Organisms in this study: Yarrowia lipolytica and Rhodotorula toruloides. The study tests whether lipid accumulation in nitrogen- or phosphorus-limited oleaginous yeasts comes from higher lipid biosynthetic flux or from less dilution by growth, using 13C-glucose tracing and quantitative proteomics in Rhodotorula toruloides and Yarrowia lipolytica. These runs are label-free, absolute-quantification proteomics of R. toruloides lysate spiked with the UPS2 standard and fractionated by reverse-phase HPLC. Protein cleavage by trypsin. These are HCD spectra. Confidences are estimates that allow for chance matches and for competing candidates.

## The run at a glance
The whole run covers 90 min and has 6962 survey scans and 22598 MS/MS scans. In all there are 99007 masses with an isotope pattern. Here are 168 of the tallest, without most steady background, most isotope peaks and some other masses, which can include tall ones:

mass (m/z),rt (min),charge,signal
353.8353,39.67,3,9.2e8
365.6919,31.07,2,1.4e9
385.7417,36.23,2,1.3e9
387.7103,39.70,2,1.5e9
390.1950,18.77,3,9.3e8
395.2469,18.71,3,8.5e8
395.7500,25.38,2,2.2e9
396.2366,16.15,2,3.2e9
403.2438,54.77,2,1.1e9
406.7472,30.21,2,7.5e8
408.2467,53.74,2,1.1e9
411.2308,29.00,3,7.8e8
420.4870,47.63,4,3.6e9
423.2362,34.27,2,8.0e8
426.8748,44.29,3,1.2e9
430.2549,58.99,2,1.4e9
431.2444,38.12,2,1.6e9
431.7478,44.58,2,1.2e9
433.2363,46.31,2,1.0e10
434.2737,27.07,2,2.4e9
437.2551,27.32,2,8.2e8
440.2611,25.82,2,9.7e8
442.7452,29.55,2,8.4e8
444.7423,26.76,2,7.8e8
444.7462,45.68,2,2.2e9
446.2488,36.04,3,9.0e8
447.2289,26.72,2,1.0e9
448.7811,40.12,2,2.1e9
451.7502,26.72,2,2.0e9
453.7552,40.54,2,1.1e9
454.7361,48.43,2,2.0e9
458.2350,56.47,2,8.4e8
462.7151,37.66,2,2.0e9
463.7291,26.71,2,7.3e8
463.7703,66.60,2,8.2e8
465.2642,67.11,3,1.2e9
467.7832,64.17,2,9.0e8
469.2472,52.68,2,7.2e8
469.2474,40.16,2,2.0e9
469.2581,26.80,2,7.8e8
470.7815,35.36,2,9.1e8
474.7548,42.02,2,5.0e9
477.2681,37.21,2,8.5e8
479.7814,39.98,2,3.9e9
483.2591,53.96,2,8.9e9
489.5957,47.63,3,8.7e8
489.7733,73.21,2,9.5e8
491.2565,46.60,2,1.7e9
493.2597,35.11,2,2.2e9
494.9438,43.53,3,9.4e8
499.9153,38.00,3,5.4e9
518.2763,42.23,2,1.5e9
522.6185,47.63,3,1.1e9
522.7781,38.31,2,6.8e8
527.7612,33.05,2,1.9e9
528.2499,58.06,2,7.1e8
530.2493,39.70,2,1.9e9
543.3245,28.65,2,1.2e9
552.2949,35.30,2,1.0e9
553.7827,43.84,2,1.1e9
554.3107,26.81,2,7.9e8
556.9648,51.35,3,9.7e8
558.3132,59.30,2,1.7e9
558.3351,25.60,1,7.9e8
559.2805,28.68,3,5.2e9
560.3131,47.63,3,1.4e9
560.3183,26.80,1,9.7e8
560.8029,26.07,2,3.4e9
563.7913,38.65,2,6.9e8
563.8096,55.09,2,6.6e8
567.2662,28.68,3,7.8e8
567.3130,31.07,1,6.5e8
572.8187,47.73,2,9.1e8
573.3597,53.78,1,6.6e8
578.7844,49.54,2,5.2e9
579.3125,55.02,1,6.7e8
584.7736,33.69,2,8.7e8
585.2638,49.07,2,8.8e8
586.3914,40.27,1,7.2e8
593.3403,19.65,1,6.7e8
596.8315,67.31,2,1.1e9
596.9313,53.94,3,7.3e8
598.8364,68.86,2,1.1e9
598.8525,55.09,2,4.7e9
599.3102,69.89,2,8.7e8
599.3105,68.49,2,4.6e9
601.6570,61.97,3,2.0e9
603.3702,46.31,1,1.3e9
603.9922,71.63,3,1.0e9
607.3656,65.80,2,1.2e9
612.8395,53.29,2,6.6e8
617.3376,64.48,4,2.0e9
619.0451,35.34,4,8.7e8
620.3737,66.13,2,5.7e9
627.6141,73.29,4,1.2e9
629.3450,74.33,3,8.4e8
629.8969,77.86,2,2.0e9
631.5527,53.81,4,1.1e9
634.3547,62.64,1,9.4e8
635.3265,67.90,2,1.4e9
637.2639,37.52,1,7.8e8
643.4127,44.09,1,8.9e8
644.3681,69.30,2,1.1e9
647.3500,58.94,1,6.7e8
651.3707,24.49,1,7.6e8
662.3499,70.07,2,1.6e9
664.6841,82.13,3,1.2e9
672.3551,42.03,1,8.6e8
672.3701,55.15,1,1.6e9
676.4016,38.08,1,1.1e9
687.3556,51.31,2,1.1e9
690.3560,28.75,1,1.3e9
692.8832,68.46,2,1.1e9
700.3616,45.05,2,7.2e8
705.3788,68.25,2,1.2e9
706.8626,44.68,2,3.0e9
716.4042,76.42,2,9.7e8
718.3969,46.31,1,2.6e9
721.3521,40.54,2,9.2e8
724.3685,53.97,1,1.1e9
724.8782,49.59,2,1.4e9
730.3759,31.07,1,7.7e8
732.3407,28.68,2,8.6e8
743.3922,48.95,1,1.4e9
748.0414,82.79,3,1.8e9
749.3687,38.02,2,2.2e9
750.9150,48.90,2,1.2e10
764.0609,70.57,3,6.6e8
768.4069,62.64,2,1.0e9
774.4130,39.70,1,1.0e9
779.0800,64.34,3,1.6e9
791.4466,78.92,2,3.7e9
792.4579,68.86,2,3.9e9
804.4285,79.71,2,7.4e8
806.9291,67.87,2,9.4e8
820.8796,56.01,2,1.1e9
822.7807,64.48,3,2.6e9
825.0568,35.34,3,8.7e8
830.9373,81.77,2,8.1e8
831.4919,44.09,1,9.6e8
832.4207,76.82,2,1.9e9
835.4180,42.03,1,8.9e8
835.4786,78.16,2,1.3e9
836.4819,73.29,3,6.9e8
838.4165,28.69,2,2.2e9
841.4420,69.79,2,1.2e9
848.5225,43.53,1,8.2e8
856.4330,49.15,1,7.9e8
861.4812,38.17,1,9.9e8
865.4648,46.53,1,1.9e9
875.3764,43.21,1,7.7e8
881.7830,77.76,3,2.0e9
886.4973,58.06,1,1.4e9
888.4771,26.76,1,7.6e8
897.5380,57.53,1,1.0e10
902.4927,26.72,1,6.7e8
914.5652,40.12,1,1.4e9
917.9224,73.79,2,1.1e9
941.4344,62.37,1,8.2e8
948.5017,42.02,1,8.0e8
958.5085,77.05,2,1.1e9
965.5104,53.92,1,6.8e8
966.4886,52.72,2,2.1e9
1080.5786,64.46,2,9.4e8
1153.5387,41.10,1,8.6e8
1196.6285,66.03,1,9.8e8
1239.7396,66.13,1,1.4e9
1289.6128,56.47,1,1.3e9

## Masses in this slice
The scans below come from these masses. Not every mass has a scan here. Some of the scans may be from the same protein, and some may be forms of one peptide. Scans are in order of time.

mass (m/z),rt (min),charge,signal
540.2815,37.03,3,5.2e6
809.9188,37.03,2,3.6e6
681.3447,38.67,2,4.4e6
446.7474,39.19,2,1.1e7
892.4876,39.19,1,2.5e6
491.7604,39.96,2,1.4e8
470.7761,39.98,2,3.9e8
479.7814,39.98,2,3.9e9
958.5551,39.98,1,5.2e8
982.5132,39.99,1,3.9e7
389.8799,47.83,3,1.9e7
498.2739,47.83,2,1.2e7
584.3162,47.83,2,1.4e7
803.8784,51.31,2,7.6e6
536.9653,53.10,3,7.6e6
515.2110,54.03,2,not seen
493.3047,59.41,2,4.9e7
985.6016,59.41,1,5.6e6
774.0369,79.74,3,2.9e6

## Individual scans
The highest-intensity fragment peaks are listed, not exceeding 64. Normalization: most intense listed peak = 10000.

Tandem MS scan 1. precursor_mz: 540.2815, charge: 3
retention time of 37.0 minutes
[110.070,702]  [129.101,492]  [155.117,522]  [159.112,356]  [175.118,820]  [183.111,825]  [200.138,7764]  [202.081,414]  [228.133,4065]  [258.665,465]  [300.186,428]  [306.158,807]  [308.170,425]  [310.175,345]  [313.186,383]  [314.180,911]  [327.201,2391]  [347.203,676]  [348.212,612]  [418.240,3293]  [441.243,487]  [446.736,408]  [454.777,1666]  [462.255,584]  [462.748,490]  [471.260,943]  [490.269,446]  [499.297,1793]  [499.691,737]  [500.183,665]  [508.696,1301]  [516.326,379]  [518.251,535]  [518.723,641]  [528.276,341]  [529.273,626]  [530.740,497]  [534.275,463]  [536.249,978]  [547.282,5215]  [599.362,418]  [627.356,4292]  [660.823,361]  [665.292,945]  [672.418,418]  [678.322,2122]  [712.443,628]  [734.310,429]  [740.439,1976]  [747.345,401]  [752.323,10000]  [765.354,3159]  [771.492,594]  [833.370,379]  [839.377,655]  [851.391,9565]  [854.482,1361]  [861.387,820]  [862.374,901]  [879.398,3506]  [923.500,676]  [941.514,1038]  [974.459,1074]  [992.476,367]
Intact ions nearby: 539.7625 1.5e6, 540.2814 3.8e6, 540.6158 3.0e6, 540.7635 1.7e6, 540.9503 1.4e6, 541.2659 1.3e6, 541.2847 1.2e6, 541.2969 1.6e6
Potential peptides:
  TRLQQLNSMEATAR, probability 0.99
Assignments:
- 175.118: y1
- 347.203: y3
- 418.240: y4
- 547.282: y5
- 678.322: y6
- 765.354: y7
- 879.398: y8
- 992.476: y9
- 499.297: b4
- 627.356: b5
- 314.180: b5++
- 740.439: b6
- 854.482: b7
- 941.514: b8
- 471.260: b8++
- 529.273: y5-H2O
- 747.345: y7-H2O
- 861.387: y8-H2O
- 862.374: y8-NH3
- 923.500: b8-H2O
- 462.255: b8-H2O++
- 462.748: b8-NH3++
- 599.362: a5
- 712.443: a6
- 534.275: precursor-H2O+++
- 202.081: internal NS
Further peaks fit a co-eluting peptide: NLVSETEMR (2+), giving b2 228.133, y2 306.158, b3 327.201, y4 536.249, y5 665.292, y6 752.323, y7 851.391

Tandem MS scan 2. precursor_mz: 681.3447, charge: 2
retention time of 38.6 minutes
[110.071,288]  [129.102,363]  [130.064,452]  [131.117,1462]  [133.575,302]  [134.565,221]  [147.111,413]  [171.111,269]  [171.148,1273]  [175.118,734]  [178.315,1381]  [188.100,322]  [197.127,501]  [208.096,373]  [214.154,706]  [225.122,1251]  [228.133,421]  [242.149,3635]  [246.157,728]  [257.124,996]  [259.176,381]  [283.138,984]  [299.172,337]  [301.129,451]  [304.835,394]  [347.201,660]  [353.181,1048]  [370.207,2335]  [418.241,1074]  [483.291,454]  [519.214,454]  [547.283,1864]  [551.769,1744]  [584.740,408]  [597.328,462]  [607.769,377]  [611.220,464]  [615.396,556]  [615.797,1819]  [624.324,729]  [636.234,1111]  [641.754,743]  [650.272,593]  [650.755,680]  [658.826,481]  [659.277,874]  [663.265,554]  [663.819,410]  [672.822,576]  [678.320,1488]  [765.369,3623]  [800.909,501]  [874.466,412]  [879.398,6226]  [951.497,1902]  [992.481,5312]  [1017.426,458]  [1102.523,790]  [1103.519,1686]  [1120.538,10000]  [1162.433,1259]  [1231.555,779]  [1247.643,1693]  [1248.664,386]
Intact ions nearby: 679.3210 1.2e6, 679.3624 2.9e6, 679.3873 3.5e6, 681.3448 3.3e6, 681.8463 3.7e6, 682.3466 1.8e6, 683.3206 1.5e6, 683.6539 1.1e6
Compared with scan 1, the neutral mass is about 257.15 Da lighter. The peaks in common include that scan's y1, y3, y4, y5, y6, y8 and y9. Moved by the same mass: scan 1's b4 to 242.149 (b2 here), b5 to 370.207 (b3 here), b6 to 483.291 (b4 here), b7 to 597.328 (b5 here).
Potential peptides:
  LQQLNSMEATAR, probability 0.99
Assignments:
- 175.118: y1
- 246.157: y2
- 347.201: y3
- 418.241: y4
- 547.283: y5
- 678.320: y6
- 879.398: y8
- 992.481: y9
- 1120.538: y10
- 242.149: b2
- 370.207: b3
- 483.291: b4
- 597.328: b5
- 1102.523: y10-H2O
- 1103.519: y10-NH3
- 551.769: y10-H2O++
- 1231.555: y11-NH3
- 615.797: y11-H2O++
- 225.122: b2-NH3
- 353.181: b3-NH3
- 214.154: a2
- 672.822: precursor-NH3++
- 228.133: internal LN
- 257.124: internal QQ

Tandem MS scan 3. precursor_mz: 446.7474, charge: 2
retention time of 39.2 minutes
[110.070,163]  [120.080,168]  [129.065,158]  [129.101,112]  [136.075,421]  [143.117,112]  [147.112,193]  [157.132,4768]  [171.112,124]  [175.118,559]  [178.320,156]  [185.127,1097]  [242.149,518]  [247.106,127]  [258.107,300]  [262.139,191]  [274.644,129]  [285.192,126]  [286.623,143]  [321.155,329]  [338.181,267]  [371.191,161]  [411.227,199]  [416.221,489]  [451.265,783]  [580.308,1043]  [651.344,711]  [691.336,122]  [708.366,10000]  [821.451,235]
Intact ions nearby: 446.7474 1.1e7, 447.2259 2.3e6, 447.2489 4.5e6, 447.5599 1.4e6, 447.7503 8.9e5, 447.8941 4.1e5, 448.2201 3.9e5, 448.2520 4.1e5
Potential peptides:
  ALGAEIYR, probability 0.99
Assignments:
- 175.118: y1
- 338.181: y2
- 451.265: y3
- 580.308: y4
- 651.344: y5
- 708.366: y6
- 821.451: y7
- 411.227: y7++
- 185.127: b2
- 242.149: b3
- 321.155: y2-NH3
- 691.336: y6-NH3
- 157.132: a2
- 129.065: internal GA
- 143.117: internal LG-CO
- 171.112: internal LG
- 258.107: internal GAE
- 371.191: internal LGAE
- 136.075: imm(Y)

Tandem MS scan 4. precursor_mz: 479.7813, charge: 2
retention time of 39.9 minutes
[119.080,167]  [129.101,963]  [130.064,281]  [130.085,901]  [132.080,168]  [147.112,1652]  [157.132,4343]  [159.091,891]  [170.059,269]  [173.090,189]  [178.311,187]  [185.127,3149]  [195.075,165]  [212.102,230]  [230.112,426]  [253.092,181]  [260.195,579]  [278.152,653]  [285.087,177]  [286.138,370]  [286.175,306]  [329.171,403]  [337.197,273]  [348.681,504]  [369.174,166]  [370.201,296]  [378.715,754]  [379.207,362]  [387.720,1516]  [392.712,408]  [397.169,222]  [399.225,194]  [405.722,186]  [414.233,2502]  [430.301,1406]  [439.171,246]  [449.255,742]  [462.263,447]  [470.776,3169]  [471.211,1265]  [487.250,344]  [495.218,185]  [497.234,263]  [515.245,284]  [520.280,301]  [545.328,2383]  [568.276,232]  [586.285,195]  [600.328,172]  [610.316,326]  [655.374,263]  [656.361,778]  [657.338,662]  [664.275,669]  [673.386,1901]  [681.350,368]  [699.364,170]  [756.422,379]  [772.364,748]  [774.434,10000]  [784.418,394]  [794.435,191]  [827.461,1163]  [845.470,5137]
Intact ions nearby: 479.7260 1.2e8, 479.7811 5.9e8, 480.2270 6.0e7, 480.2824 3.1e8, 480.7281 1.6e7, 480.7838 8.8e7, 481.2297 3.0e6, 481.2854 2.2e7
Potential peptides:
  LATQDGLLK, probability 0.99
Assignments:
- 147.112: y1
- 260.195: y2
- 430.301: y4
- 545.328: y5
- 673.386: y6
- 337.197: y6++
- 774.434: y7
- 387.720: y7++
- 845.470: y8
- 185.127: b2
- 286.175: b3
- 414.233: b4
- 586.285: b6
- 699.364: b7
- 129.101: y1-H2O
- 130.085: y1-NH3
- 655.374: y6-H2O
- 656.361: y6-NH3
- 756.422: y7-H2O
- 378.715: y7-H2O++
- 379.207: y7-NH3++
- 827.461: y8-H2O
- 568.276: b6-H2O
- 681.350: b7-H2O
- 794.435: b8-H2O
- 157.132: a2
- 470.776: precursor-H2O++
- 173.090: internal AT
- 212.102: internal TQ-H2O
- 230.112: internal TQ
- 286.138: internal DGL
- 399.225: internal DGLL

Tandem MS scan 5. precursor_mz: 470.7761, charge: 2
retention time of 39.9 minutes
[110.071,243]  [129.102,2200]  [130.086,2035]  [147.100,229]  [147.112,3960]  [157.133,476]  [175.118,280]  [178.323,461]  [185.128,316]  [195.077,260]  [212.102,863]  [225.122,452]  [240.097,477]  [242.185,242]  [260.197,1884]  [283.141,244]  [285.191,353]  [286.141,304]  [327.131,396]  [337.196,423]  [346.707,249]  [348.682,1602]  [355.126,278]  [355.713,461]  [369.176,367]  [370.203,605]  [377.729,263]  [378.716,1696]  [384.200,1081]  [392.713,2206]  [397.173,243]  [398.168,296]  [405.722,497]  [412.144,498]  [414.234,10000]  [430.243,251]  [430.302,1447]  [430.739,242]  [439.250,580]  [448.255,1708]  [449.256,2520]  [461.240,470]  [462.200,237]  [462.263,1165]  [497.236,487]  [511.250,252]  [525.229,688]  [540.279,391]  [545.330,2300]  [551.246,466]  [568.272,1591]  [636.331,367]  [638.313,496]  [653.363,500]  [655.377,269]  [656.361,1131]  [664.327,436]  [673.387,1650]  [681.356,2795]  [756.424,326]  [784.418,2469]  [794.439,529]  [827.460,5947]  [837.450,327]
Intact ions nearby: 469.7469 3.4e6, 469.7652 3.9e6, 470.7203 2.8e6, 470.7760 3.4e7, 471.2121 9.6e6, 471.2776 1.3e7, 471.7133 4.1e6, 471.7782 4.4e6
Potential peptides: unidentified

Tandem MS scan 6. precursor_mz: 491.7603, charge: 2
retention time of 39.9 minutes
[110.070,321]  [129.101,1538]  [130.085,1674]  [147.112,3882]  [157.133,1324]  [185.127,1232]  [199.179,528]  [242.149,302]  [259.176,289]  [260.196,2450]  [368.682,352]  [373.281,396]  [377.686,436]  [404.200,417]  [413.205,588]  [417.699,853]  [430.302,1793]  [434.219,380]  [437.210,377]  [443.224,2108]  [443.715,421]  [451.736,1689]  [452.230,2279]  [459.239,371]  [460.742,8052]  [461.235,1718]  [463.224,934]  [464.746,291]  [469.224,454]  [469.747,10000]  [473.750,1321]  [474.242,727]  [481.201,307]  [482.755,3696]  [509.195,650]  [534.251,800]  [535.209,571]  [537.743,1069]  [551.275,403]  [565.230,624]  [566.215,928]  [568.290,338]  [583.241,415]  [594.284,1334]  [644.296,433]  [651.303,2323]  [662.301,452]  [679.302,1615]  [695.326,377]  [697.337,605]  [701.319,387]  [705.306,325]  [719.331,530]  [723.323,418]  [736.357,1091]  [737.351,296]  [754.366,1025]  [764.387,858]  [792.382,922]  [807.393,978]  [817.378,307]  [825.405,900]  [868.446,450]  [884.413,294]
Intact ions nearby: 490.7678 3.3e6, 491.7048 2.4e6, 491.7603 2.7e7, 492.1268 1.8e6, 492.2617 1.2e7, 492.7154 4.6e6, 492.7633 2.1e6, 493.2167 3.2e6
Against scan 4, the neutral mass is about 23.96 Da heavier. Recurring here: scan 4's b2, y1, y2 and y4. Moved by the same mass: scan 4's b7 to 723.323, y6 to 697.337.
Potential peptides:
  LATQDGLLK and an aluminium ion in place of three protons (+23.958 Da), position not fixed by the fragments, probability 0.90
Assignments:
- 147.112: y1
- 260.196: y2
- 373.281: y3
- 430.302: y4
- 697.337: y6
- 185.127: b2
- 723.323: b7
- 129.101: y1-H2O
- 130.085: y1-NH3
- 551.275: y5-H2O
- 535.209: b5-H2O
- 705.306: b7-H2O
- 157.133: a2
- 695.326: a7
- 482.755: precursor-H2O++

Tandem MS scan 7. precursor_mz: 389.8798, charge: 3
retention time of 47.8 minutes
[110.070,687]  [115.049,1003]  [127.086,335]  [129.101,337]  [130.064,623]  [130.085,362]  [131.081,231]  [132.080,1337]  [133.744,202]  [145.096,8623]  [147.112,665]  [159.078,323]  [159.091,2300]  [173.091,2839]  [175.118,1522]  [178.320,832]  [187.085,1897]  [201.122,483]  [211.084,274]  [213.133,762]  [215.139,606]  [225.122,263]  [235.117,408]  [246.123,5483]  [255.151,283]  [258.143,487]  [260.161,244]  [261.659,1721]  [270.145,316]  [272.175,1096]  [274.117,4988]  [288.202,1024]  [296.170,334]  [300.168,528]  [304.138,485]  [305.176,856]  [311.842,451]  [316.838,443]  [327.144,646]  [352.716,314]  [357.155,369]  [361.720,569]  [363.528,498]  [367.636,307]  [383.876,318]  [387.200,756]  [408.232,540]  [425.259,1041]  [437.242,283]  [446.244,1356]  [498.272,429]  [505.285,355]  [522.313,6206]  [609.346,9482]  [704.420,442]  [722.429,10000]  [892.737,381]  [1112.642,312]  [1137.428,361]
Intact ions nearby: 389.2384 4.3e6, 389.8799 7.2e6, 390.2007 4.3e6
Potential peptides:
  TASWLSPHIR, probability 0.99
Assignments:
- 175.118: y1
- 288.202: y2
- 425.259: y3
- 213.133: y3++
- 522.313: y4
- 261.659: y4++
- 609.346: y5
- 305.176: y5++
- 722.429: y6
- 361.720: y6++
- 498.272: y8++
- 173.091: b2
- 408.232: y3-NH3
- 505.285: y4-NH3
- 296.170: y5-H2O++
- 704.420: y6-H2O
- 352.716: y6-H2O++
- 446.244: y7-NH3++
- 145.096: a2
- 383.876: precursor-H2O+++
- 201.122: internal LS
- 235.117: internal PH
- 246.123: internal SW-CO
- 272.175: internal WL-CO
- 274.117: internal SW
- 300.168: internal WL
- 387.200: internal SWL
- 110.070: imm(H)
- 159.091: imm(W)

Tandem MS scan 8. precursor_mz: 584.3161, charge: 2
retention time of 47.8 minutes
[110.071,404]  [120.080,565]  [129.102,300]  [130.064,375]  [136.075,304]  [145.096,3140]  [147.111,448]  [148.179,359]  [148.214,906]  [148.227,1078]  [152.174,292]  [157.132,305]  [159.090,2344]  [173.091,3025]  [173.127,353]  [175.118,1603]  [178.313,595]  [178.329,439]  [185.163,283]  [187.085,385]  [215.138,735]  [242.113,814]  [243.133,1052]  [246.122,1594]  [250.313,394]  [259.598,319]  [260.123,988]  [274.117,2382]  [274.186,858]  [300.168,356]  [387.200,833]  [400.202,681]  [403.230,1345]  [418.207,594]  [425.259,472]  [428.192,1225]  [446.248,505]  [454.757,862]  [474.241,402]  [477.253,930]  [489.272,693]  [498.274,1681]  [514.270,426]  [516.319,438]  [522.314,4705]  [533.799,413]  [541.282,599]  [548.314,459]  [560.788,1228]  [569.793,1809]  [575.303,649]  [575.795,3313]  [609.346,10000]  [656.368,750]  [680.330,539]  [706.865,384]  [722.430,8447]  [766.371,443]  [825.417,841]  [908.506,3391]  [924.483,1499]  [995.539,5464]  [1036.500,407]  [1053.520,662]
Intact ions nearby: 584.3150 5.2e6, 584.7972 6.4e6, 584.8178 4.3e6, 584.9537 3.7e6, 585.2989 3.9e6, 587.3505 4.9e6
Same neutral mass as scan 7, at another charge and at about the same time. The peaks in common include that scan's b2, y1, y3, y4, y5, y6 and y8++.
Potential peptides:
  TASWLSPHIR, probability 0.99
Assignments:
- 175.118: y1
- 425.259: y3
- 522.314: y4
- 609.346: y5
- 722.430: y6
- 908.506: y7
- 454.757: y7++
- 995.539: y8
- 498.274: y8++
- 533.799: y9++
- 173.091: b2
- 260.123: b3
- 446.248: y7-NH3++
- 489.272: y8-H2O++
- 242.113: b3-H2O
- 428.192: b4-H2O
- 541.282: b5-H2O
- 145.096: a2
- 575.303: precursor-H2O++
- 575.795: precursor-NH3++
- 246.122: internal SW-CO
- 274.117: internal SW
- 300.168: internal WL
- 387.200: internal SWL
- 110.071: imm(H)
- 159.090: imm(W)

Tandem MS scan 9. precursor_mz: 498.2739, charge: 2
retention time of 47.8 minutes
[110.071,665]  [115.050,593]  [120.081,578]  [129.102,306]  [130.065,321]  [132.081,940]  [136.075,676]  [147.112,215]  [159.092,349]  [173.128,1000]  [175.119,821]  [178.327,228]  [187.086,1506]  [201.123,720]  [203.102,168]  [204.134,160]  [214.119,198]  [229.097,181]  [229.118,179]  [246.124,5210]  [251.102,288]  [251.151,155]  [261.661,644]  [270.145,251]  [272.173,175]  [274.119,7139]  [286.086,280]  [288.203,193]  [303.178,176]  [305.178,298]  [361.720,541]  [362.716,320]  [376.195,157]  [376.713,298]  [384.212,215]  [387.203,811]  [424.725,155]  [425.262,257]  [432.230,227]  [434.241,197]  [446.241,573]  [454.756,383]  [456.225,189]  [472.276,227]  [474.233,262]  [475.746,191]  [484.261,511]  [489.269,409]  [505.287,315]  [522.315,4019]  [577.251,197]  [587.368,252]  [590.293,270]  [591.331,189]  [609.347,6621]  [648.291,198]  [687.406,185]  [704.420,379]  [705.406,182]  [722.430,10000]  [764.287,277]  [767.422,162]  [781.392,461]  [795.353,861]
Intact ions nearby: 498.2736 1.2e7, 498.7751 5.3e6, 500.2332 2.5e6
Relative to scan 7, this peptide measures about 172.08 Da lighter. The two peak together, so the shorter may have broken off the longer in the ion source. Recurring here: scan 7's y2, y3, y4, y4++, y5, y5++, y6 and y6++.
Potential peptides:
  SWLSPHIR, probability 0.99
Assignments:
- 175.119: y1
- 288.203: y2
- 425.262: y3
- 522.315: y4
- 261.661: y4++
- 609.347: y5
- 305.178: y5++
- 722.430: y6
- 361.720: y6++
- 454.756: y7++
- 274.119: b2
- 387.203: b3
- 474.233: b4
- 505.287: y4-NH3
- 591.331: y5-H2O
- 704.420: y6-H2O
- 705.406: y6-NH3
- 446.241: y7-NH3++
- 456.225: b4-H2O
- 246.124: a2
- 489.269: precursor-H2O++
- 173.128: internal LS-CO
- 201.123: internal LS
- 251.151: internal HI
- 110.071: imm(H)
- 159.092: imm(W)

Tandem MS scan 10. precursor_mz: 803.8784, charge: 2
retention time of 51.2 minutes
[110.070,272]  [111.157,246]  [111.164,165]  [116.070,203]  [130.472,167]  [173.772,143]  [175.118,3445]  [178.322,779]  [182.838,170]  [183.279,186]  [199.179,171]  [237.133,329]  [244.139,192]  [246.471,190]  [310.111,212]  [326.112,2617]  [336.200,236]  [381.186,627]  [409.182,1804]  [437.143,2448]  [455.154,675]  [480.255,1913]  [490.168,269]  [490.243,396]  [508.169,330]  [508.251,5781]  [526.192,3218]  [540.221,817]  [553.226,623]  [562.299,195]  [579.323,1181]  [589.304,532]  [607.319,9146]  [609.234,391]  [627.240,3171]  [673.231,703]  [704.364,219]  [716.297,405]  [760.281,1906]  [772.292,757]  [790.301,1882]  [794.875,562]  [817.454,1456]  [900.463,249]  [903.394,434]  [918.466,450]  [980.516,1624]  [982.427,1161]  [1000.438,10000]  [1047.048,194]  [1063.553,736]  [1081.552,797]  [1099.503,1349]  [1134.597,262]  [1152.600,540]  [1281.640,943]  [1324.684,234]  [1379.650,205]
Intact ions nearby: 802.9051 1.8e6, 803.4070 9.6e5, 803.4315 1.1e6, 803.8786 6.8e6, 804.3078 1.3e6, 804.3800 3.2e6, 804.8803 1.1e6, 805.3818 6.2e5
Potential peptides:
  VGDHVVPLYTAEC[+47.9847]R, probability 0.90
Assignments:
- 175.118: y1
- 326.112: y2
- 455.154: y3
- 526.192: y4
- 627.240: y5
- 790.301: y6
- 1000.438: y8
- 1099.503: y9
- 409.182: b4
- 508.251: b5
- 607.319: b6
- 704.364: b7
- 817.454: b8
- 980.516: b9
- 1152.600: b11
- 1281.640: b12
- 437.143: y3-H2O
- 609.234: y5-H2O
- 772.292: y6-H2O
- 982.427: y8-H2O
- 490.243: b5-H2O
- 589.304: b6-H2O
- 1063.553: b10-H2O
- 1134.597: b11-H2O
- 381.186: a4
- 480.255: a5
- 579.323: a6
- 794.875: precursor-H2O++
- 237.133: internal HV
- 310.111: internal GDH
- 336.200: internal HVV
- 110.070: imm(H)

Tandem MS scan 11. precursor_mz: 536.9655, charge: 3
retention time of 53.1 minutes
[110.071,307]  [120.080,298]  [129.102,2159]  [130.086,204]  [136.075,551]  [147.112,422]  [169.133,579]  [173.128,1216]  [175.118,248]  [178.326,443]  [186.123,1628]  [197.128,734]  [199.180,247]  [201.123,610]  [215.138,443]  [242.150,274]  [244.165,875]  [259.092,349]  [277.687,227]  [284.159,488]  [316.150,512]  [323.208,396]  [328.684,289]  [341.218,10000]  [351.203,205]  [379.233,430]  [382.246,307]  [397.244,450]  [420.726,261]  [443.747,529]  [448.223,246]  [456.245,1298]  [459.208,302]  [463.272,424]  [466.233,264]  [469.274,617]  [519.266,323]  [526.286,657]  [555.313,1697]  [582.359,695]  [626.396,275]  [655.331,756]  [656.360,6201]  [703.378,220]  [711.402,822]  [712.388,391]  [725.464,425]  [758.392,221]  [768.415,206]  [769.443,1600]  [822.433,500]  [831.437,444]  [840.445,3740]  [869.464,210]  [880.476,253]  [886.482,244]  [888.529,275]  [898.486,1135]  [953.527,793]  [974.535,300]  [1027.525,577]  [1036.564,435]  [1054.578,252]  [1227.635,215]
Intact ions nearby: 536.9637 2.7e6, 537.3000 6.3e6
Potential peptides:
  GKPVSIEEITVDPPK, probability 0.99
Assignments:
- 147.112: y1
- 244.165: y2
- 341.218: y3
- 456.245: y4
- 555.313: y5
- 656.360: y6
- 328.684: y6++
- 769.443: y7
- 898.486: y8
- 1027.525: y9
- 1227.635: y11
- 712.388: y13++
- 186.123: b2
- 382.246: b4
- 469.274: b5
- 582.359: b6
- 711.402: b7
- 840.445: b8
- 420.726: b8++
- 953.527: b9
- 1054.578: b10
- 129.102: y1-H2O
- 130.086: y1-NH3
- 323.208: y3-H2O
- 880.476: y8-H2O
- 703.378: y13-H2O++
- 822.433: b8-H2O
- 1036.564: b10-H2O
- 169.133: internal PV-CO
- 173.128: internal SI-CO
- 197.128: internal PV
- 201.123: internal SI
- 215.138: internal IT
- 259.092: internal EE
- 284.159: internal PVS
- 316.150: internal TVD
- 397.244: internal PVSI
- 459.208: internal SIEE
- 526.286: internal PVSIE
- 655.331: internal PVSIEE

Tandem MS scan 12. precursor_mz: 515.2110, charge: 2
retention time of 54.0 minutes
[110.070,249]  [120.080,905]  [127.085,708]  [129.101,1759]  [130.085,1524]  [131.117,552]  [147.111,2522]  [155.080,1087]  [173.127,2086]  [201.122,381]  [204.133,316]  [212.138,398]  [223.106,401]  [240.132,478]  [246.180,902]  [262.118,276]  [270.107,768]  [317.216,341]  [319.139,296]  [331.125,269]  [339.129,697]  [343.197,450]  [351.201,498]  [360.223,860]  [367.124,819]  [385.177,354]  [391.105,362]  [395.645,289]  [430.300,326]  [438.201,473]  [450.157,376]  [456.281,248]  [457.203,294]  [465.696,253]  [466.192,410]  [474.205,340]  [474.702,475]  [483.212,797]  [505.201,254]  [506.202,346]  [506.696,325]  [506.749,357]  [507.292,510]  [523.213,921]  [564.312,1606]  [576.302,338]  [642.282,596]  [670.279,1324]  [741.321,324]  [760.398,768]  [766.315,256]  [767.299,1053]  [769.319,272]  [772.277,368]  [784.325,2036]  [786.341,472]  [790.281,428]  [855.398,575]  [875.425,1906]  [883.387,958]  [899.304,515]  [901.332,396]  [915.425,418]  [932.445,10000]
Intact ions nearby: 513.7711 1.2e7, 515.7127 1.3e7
Potential peptides: no reliable match

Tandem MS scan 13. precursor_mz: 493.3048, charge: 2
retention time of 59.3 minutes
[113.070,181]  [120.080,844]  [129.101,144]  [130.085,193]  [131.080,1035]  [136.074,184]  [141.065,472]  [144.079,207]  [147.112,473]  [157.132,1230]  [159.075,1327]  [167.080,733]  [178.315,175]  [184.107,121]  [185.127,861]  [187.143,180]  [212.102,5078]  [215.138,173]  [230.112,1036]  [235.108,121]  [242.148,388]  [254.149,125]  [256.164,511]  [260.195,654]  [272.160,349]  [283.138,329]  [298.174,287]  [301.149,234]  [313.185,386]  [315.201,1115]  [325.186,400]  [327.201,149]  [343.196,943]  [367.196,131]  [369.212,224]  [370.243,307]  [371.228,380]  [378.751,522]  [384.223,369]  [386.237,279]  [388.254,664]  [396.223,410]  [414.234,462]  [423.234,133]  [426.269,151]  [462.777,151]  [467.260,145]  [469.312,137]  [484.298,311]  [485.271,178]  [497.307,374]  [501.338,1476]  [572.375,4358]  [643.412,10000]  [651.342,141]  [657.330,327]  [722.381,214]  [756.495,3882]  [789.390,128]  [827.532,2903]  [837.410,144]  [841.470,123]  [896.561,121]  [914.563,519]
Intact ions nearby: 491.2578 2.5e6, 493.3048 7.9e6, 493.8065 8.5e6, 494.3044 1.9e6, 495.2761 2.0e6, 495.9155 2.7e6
Potential peptides:
  ASALAALQLK, probability 0.99
Assignments:
- 147.112: y1
- 260.195: y2
- 388.254: y3
- 501.338: y4
- 572.375: y5
- 643.412: y6
- 756.495: y7
- 378.751: y7++
- 827.532: y8
- 914.563: y9
- 159.075: b2
- 230.112: b3
- 343.196: b4
- 414.234: b5
- 485.271: b6
- 129.101: y1-H2O
- 130.085: y1-NH3
- 370.243: y3-H2O
- 371.228: y3-NH3
- 896.561: y9-H2O
- 141.065: b2-H2O
- 212.102: b3-H2O
- 325.186: b4-H2O
- 396.223: b5-H2O
- 467.260: b6-H2O
- 131.080: a2
- 315.201: a4
- 386.237: a5
- 484.298: precursor-H2O++
- 157.132: internal AL-CO
- 185.127: internal AL
- 242.148: internal LQ
- 254.149: internal SAL-H2O
- 256.164: internal ALA
- 272.160: internal SAL
- 313.185: internal ALQ
- 327.201: internal ALAA
- 384.223: internal AALQ
- 426.269: internal ALQL

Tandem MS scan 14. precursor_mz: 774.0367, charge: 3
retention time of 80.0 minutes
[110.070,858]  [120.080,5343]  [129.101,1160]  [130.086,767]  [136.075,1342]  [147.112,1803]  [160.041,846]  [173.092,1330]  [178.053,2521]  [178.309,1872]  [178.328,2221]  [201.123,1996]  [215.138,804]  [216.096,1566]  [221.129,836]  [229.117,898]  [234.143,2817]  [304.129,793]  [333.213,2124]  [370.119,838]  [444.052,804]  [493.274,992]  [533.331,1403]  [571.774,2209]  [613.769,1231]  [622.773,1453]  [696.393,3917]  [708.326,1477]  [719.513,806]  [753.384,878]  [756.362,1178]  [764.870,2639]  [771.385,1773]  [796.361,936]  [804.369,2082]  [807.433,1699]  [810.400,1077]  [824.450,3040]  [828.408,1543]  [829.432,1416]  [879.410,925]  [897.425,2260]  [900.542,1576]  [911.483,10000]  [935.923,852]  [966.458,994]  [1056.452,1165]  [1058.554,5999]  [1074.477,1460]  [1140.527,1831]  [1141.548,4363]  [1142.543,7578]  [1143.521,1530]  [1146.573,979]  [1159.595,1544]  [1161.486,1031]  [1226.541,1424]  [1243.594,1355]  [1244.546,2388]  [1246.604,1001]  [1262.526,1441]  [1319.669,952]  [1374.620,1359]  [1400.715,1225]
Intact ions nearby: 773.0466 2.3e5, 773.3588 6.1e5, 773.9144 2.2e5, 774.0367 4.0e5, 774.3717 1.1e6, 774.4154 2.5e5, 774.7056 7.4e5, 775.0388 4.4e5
Potential peptides:
  ELLHFM[+15.9949]GC[+125.0477]STFSQYTVVSK picked at isotope +2, probability 0.98
Assignments:
- 147.112: y1
- 234.143: y2
- 333.213: y3
- 533.331: y5
- 696.393: y6
- 824.450: y7
- 911.483: y8
- 1058.554: y9
- 1159.595: y10
- 493.274: b4
- 129.101: y1-H2O
- 130.086: y1-NH3
- 807.433: y7-NH3
- 215.138: a2
- 110.070: imm(H)
- 120.080: imm(F)
- 136.075: imm(Y)

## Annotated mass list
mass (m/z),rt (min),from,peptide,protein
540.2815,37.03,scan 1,TRLQQLNSMEATAR,[histone H3]-trimethyl-L-lysine(4) demethylase (A0A0K3CE53)
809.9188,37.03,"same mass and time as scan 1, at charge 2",TRLQQLNSMEATAR,[histone H3]-trimethyl-L-lysine(4) demethylase (A0A0K3CE53)
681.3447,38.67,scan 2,LQQLNSMEATAR,[histone H3]-trimethyl-L-lysine(4) demethylase (A0A0K3CE53)
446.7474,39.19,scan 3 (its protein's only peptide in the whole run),ALGAEIYR,cystathionine beta-synthase (A0A2T0A4L2) (rests on one peptide)
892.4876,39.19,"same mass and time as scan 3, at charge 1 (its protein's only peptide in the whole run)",ALGAEIYR,cystathionine beta-synthase (A0A2T0A4L2) (rests on one peptide)
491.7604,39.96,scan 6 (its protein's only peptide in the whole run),LATQDGLLK with an aluminium ion in place of three protons (+23.958 Da) (unlocalised),40S ribosomal protein S21 (A0A061ASF9) (rests on one peptide)
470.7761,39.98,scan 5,unknown,-
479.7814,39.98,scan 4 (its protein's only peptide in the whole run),LATQDGLLK,40S ribosomal protein S21 (A0A061ASF9) (rests on one peptide)
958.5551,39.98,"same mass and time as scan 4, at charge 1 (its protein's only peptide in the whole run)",LATQDGLLK,40S ribosomal protein S21 (A0A061ASF9) (rests on one peptide)
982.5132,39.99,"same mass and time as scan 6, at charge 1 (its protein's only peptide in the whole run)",LATQDGLLK + an aluminium ion in place of three protons (+23.958 Da) (site open),40S ribosomal protein S21 (A0A061ASF9) (rests on one peptide)
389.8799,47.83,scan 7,TASWLSPHIR,[histone H3]-trimethyl-L-lysine(4) demethylase (A0A0K3CE53)
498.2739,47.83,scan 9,SWLSPHIR,[histone H3]-trimethyl-L-lysine(4) demethylase (A0A0K3CE53)
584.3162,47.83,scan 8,TASWLSPHIR,[histone H3]-trimethyl-L-lysine(4) demethylase (A0A0K3CE53)
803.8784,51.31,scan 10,VGDHVVPLYTAEC[+47.9847]R,S-(hydroxymethyl)glutathione dehydrogenase (A0A061B927)
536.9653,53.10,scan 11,GKPVSIEEITVDPPK,S-(hydroxymethyl)glutathione dehydrogenase (A0A061B927)
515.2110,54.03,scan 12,unknown,-
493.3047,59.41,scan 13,ASALAALQLK,[histone H3]-trimethyl-L-lysine(4) demethylase (A0A0K3CE53)
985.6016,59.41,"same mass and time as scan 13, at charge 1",ASALAALQLK,[histone H3]-trimethyl-L-lysine(4) demethylase (A0A0K3CE53)
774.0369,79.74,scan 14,ELLHFM[+15.9949]GC[+125.0477]STFSQYTVVSK picked at isotope +2,S-(hydroxymethyl)glutathione dehydrogenase (A0A061B927)

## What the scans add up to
- Scans 1, 2, 7, 8, 9 and 13: 5 peptides of [histone H3]-trimethyl-L-lysine(4) demethylase (FGENESH: predicted gene_7.265, A0A0K3CE53). These scans cover residues 75-84, 219-232 and 770-779 of its 1045 residues.
- Scans 10, 11 and 14: 3 peptides of S-(hydroxymethyl)glutathione dehydrogenase (RHTO0S_08e01442g, A0A061B927). These scans cover residues 20-34, 88-101 and 139-157 of its 381 residues.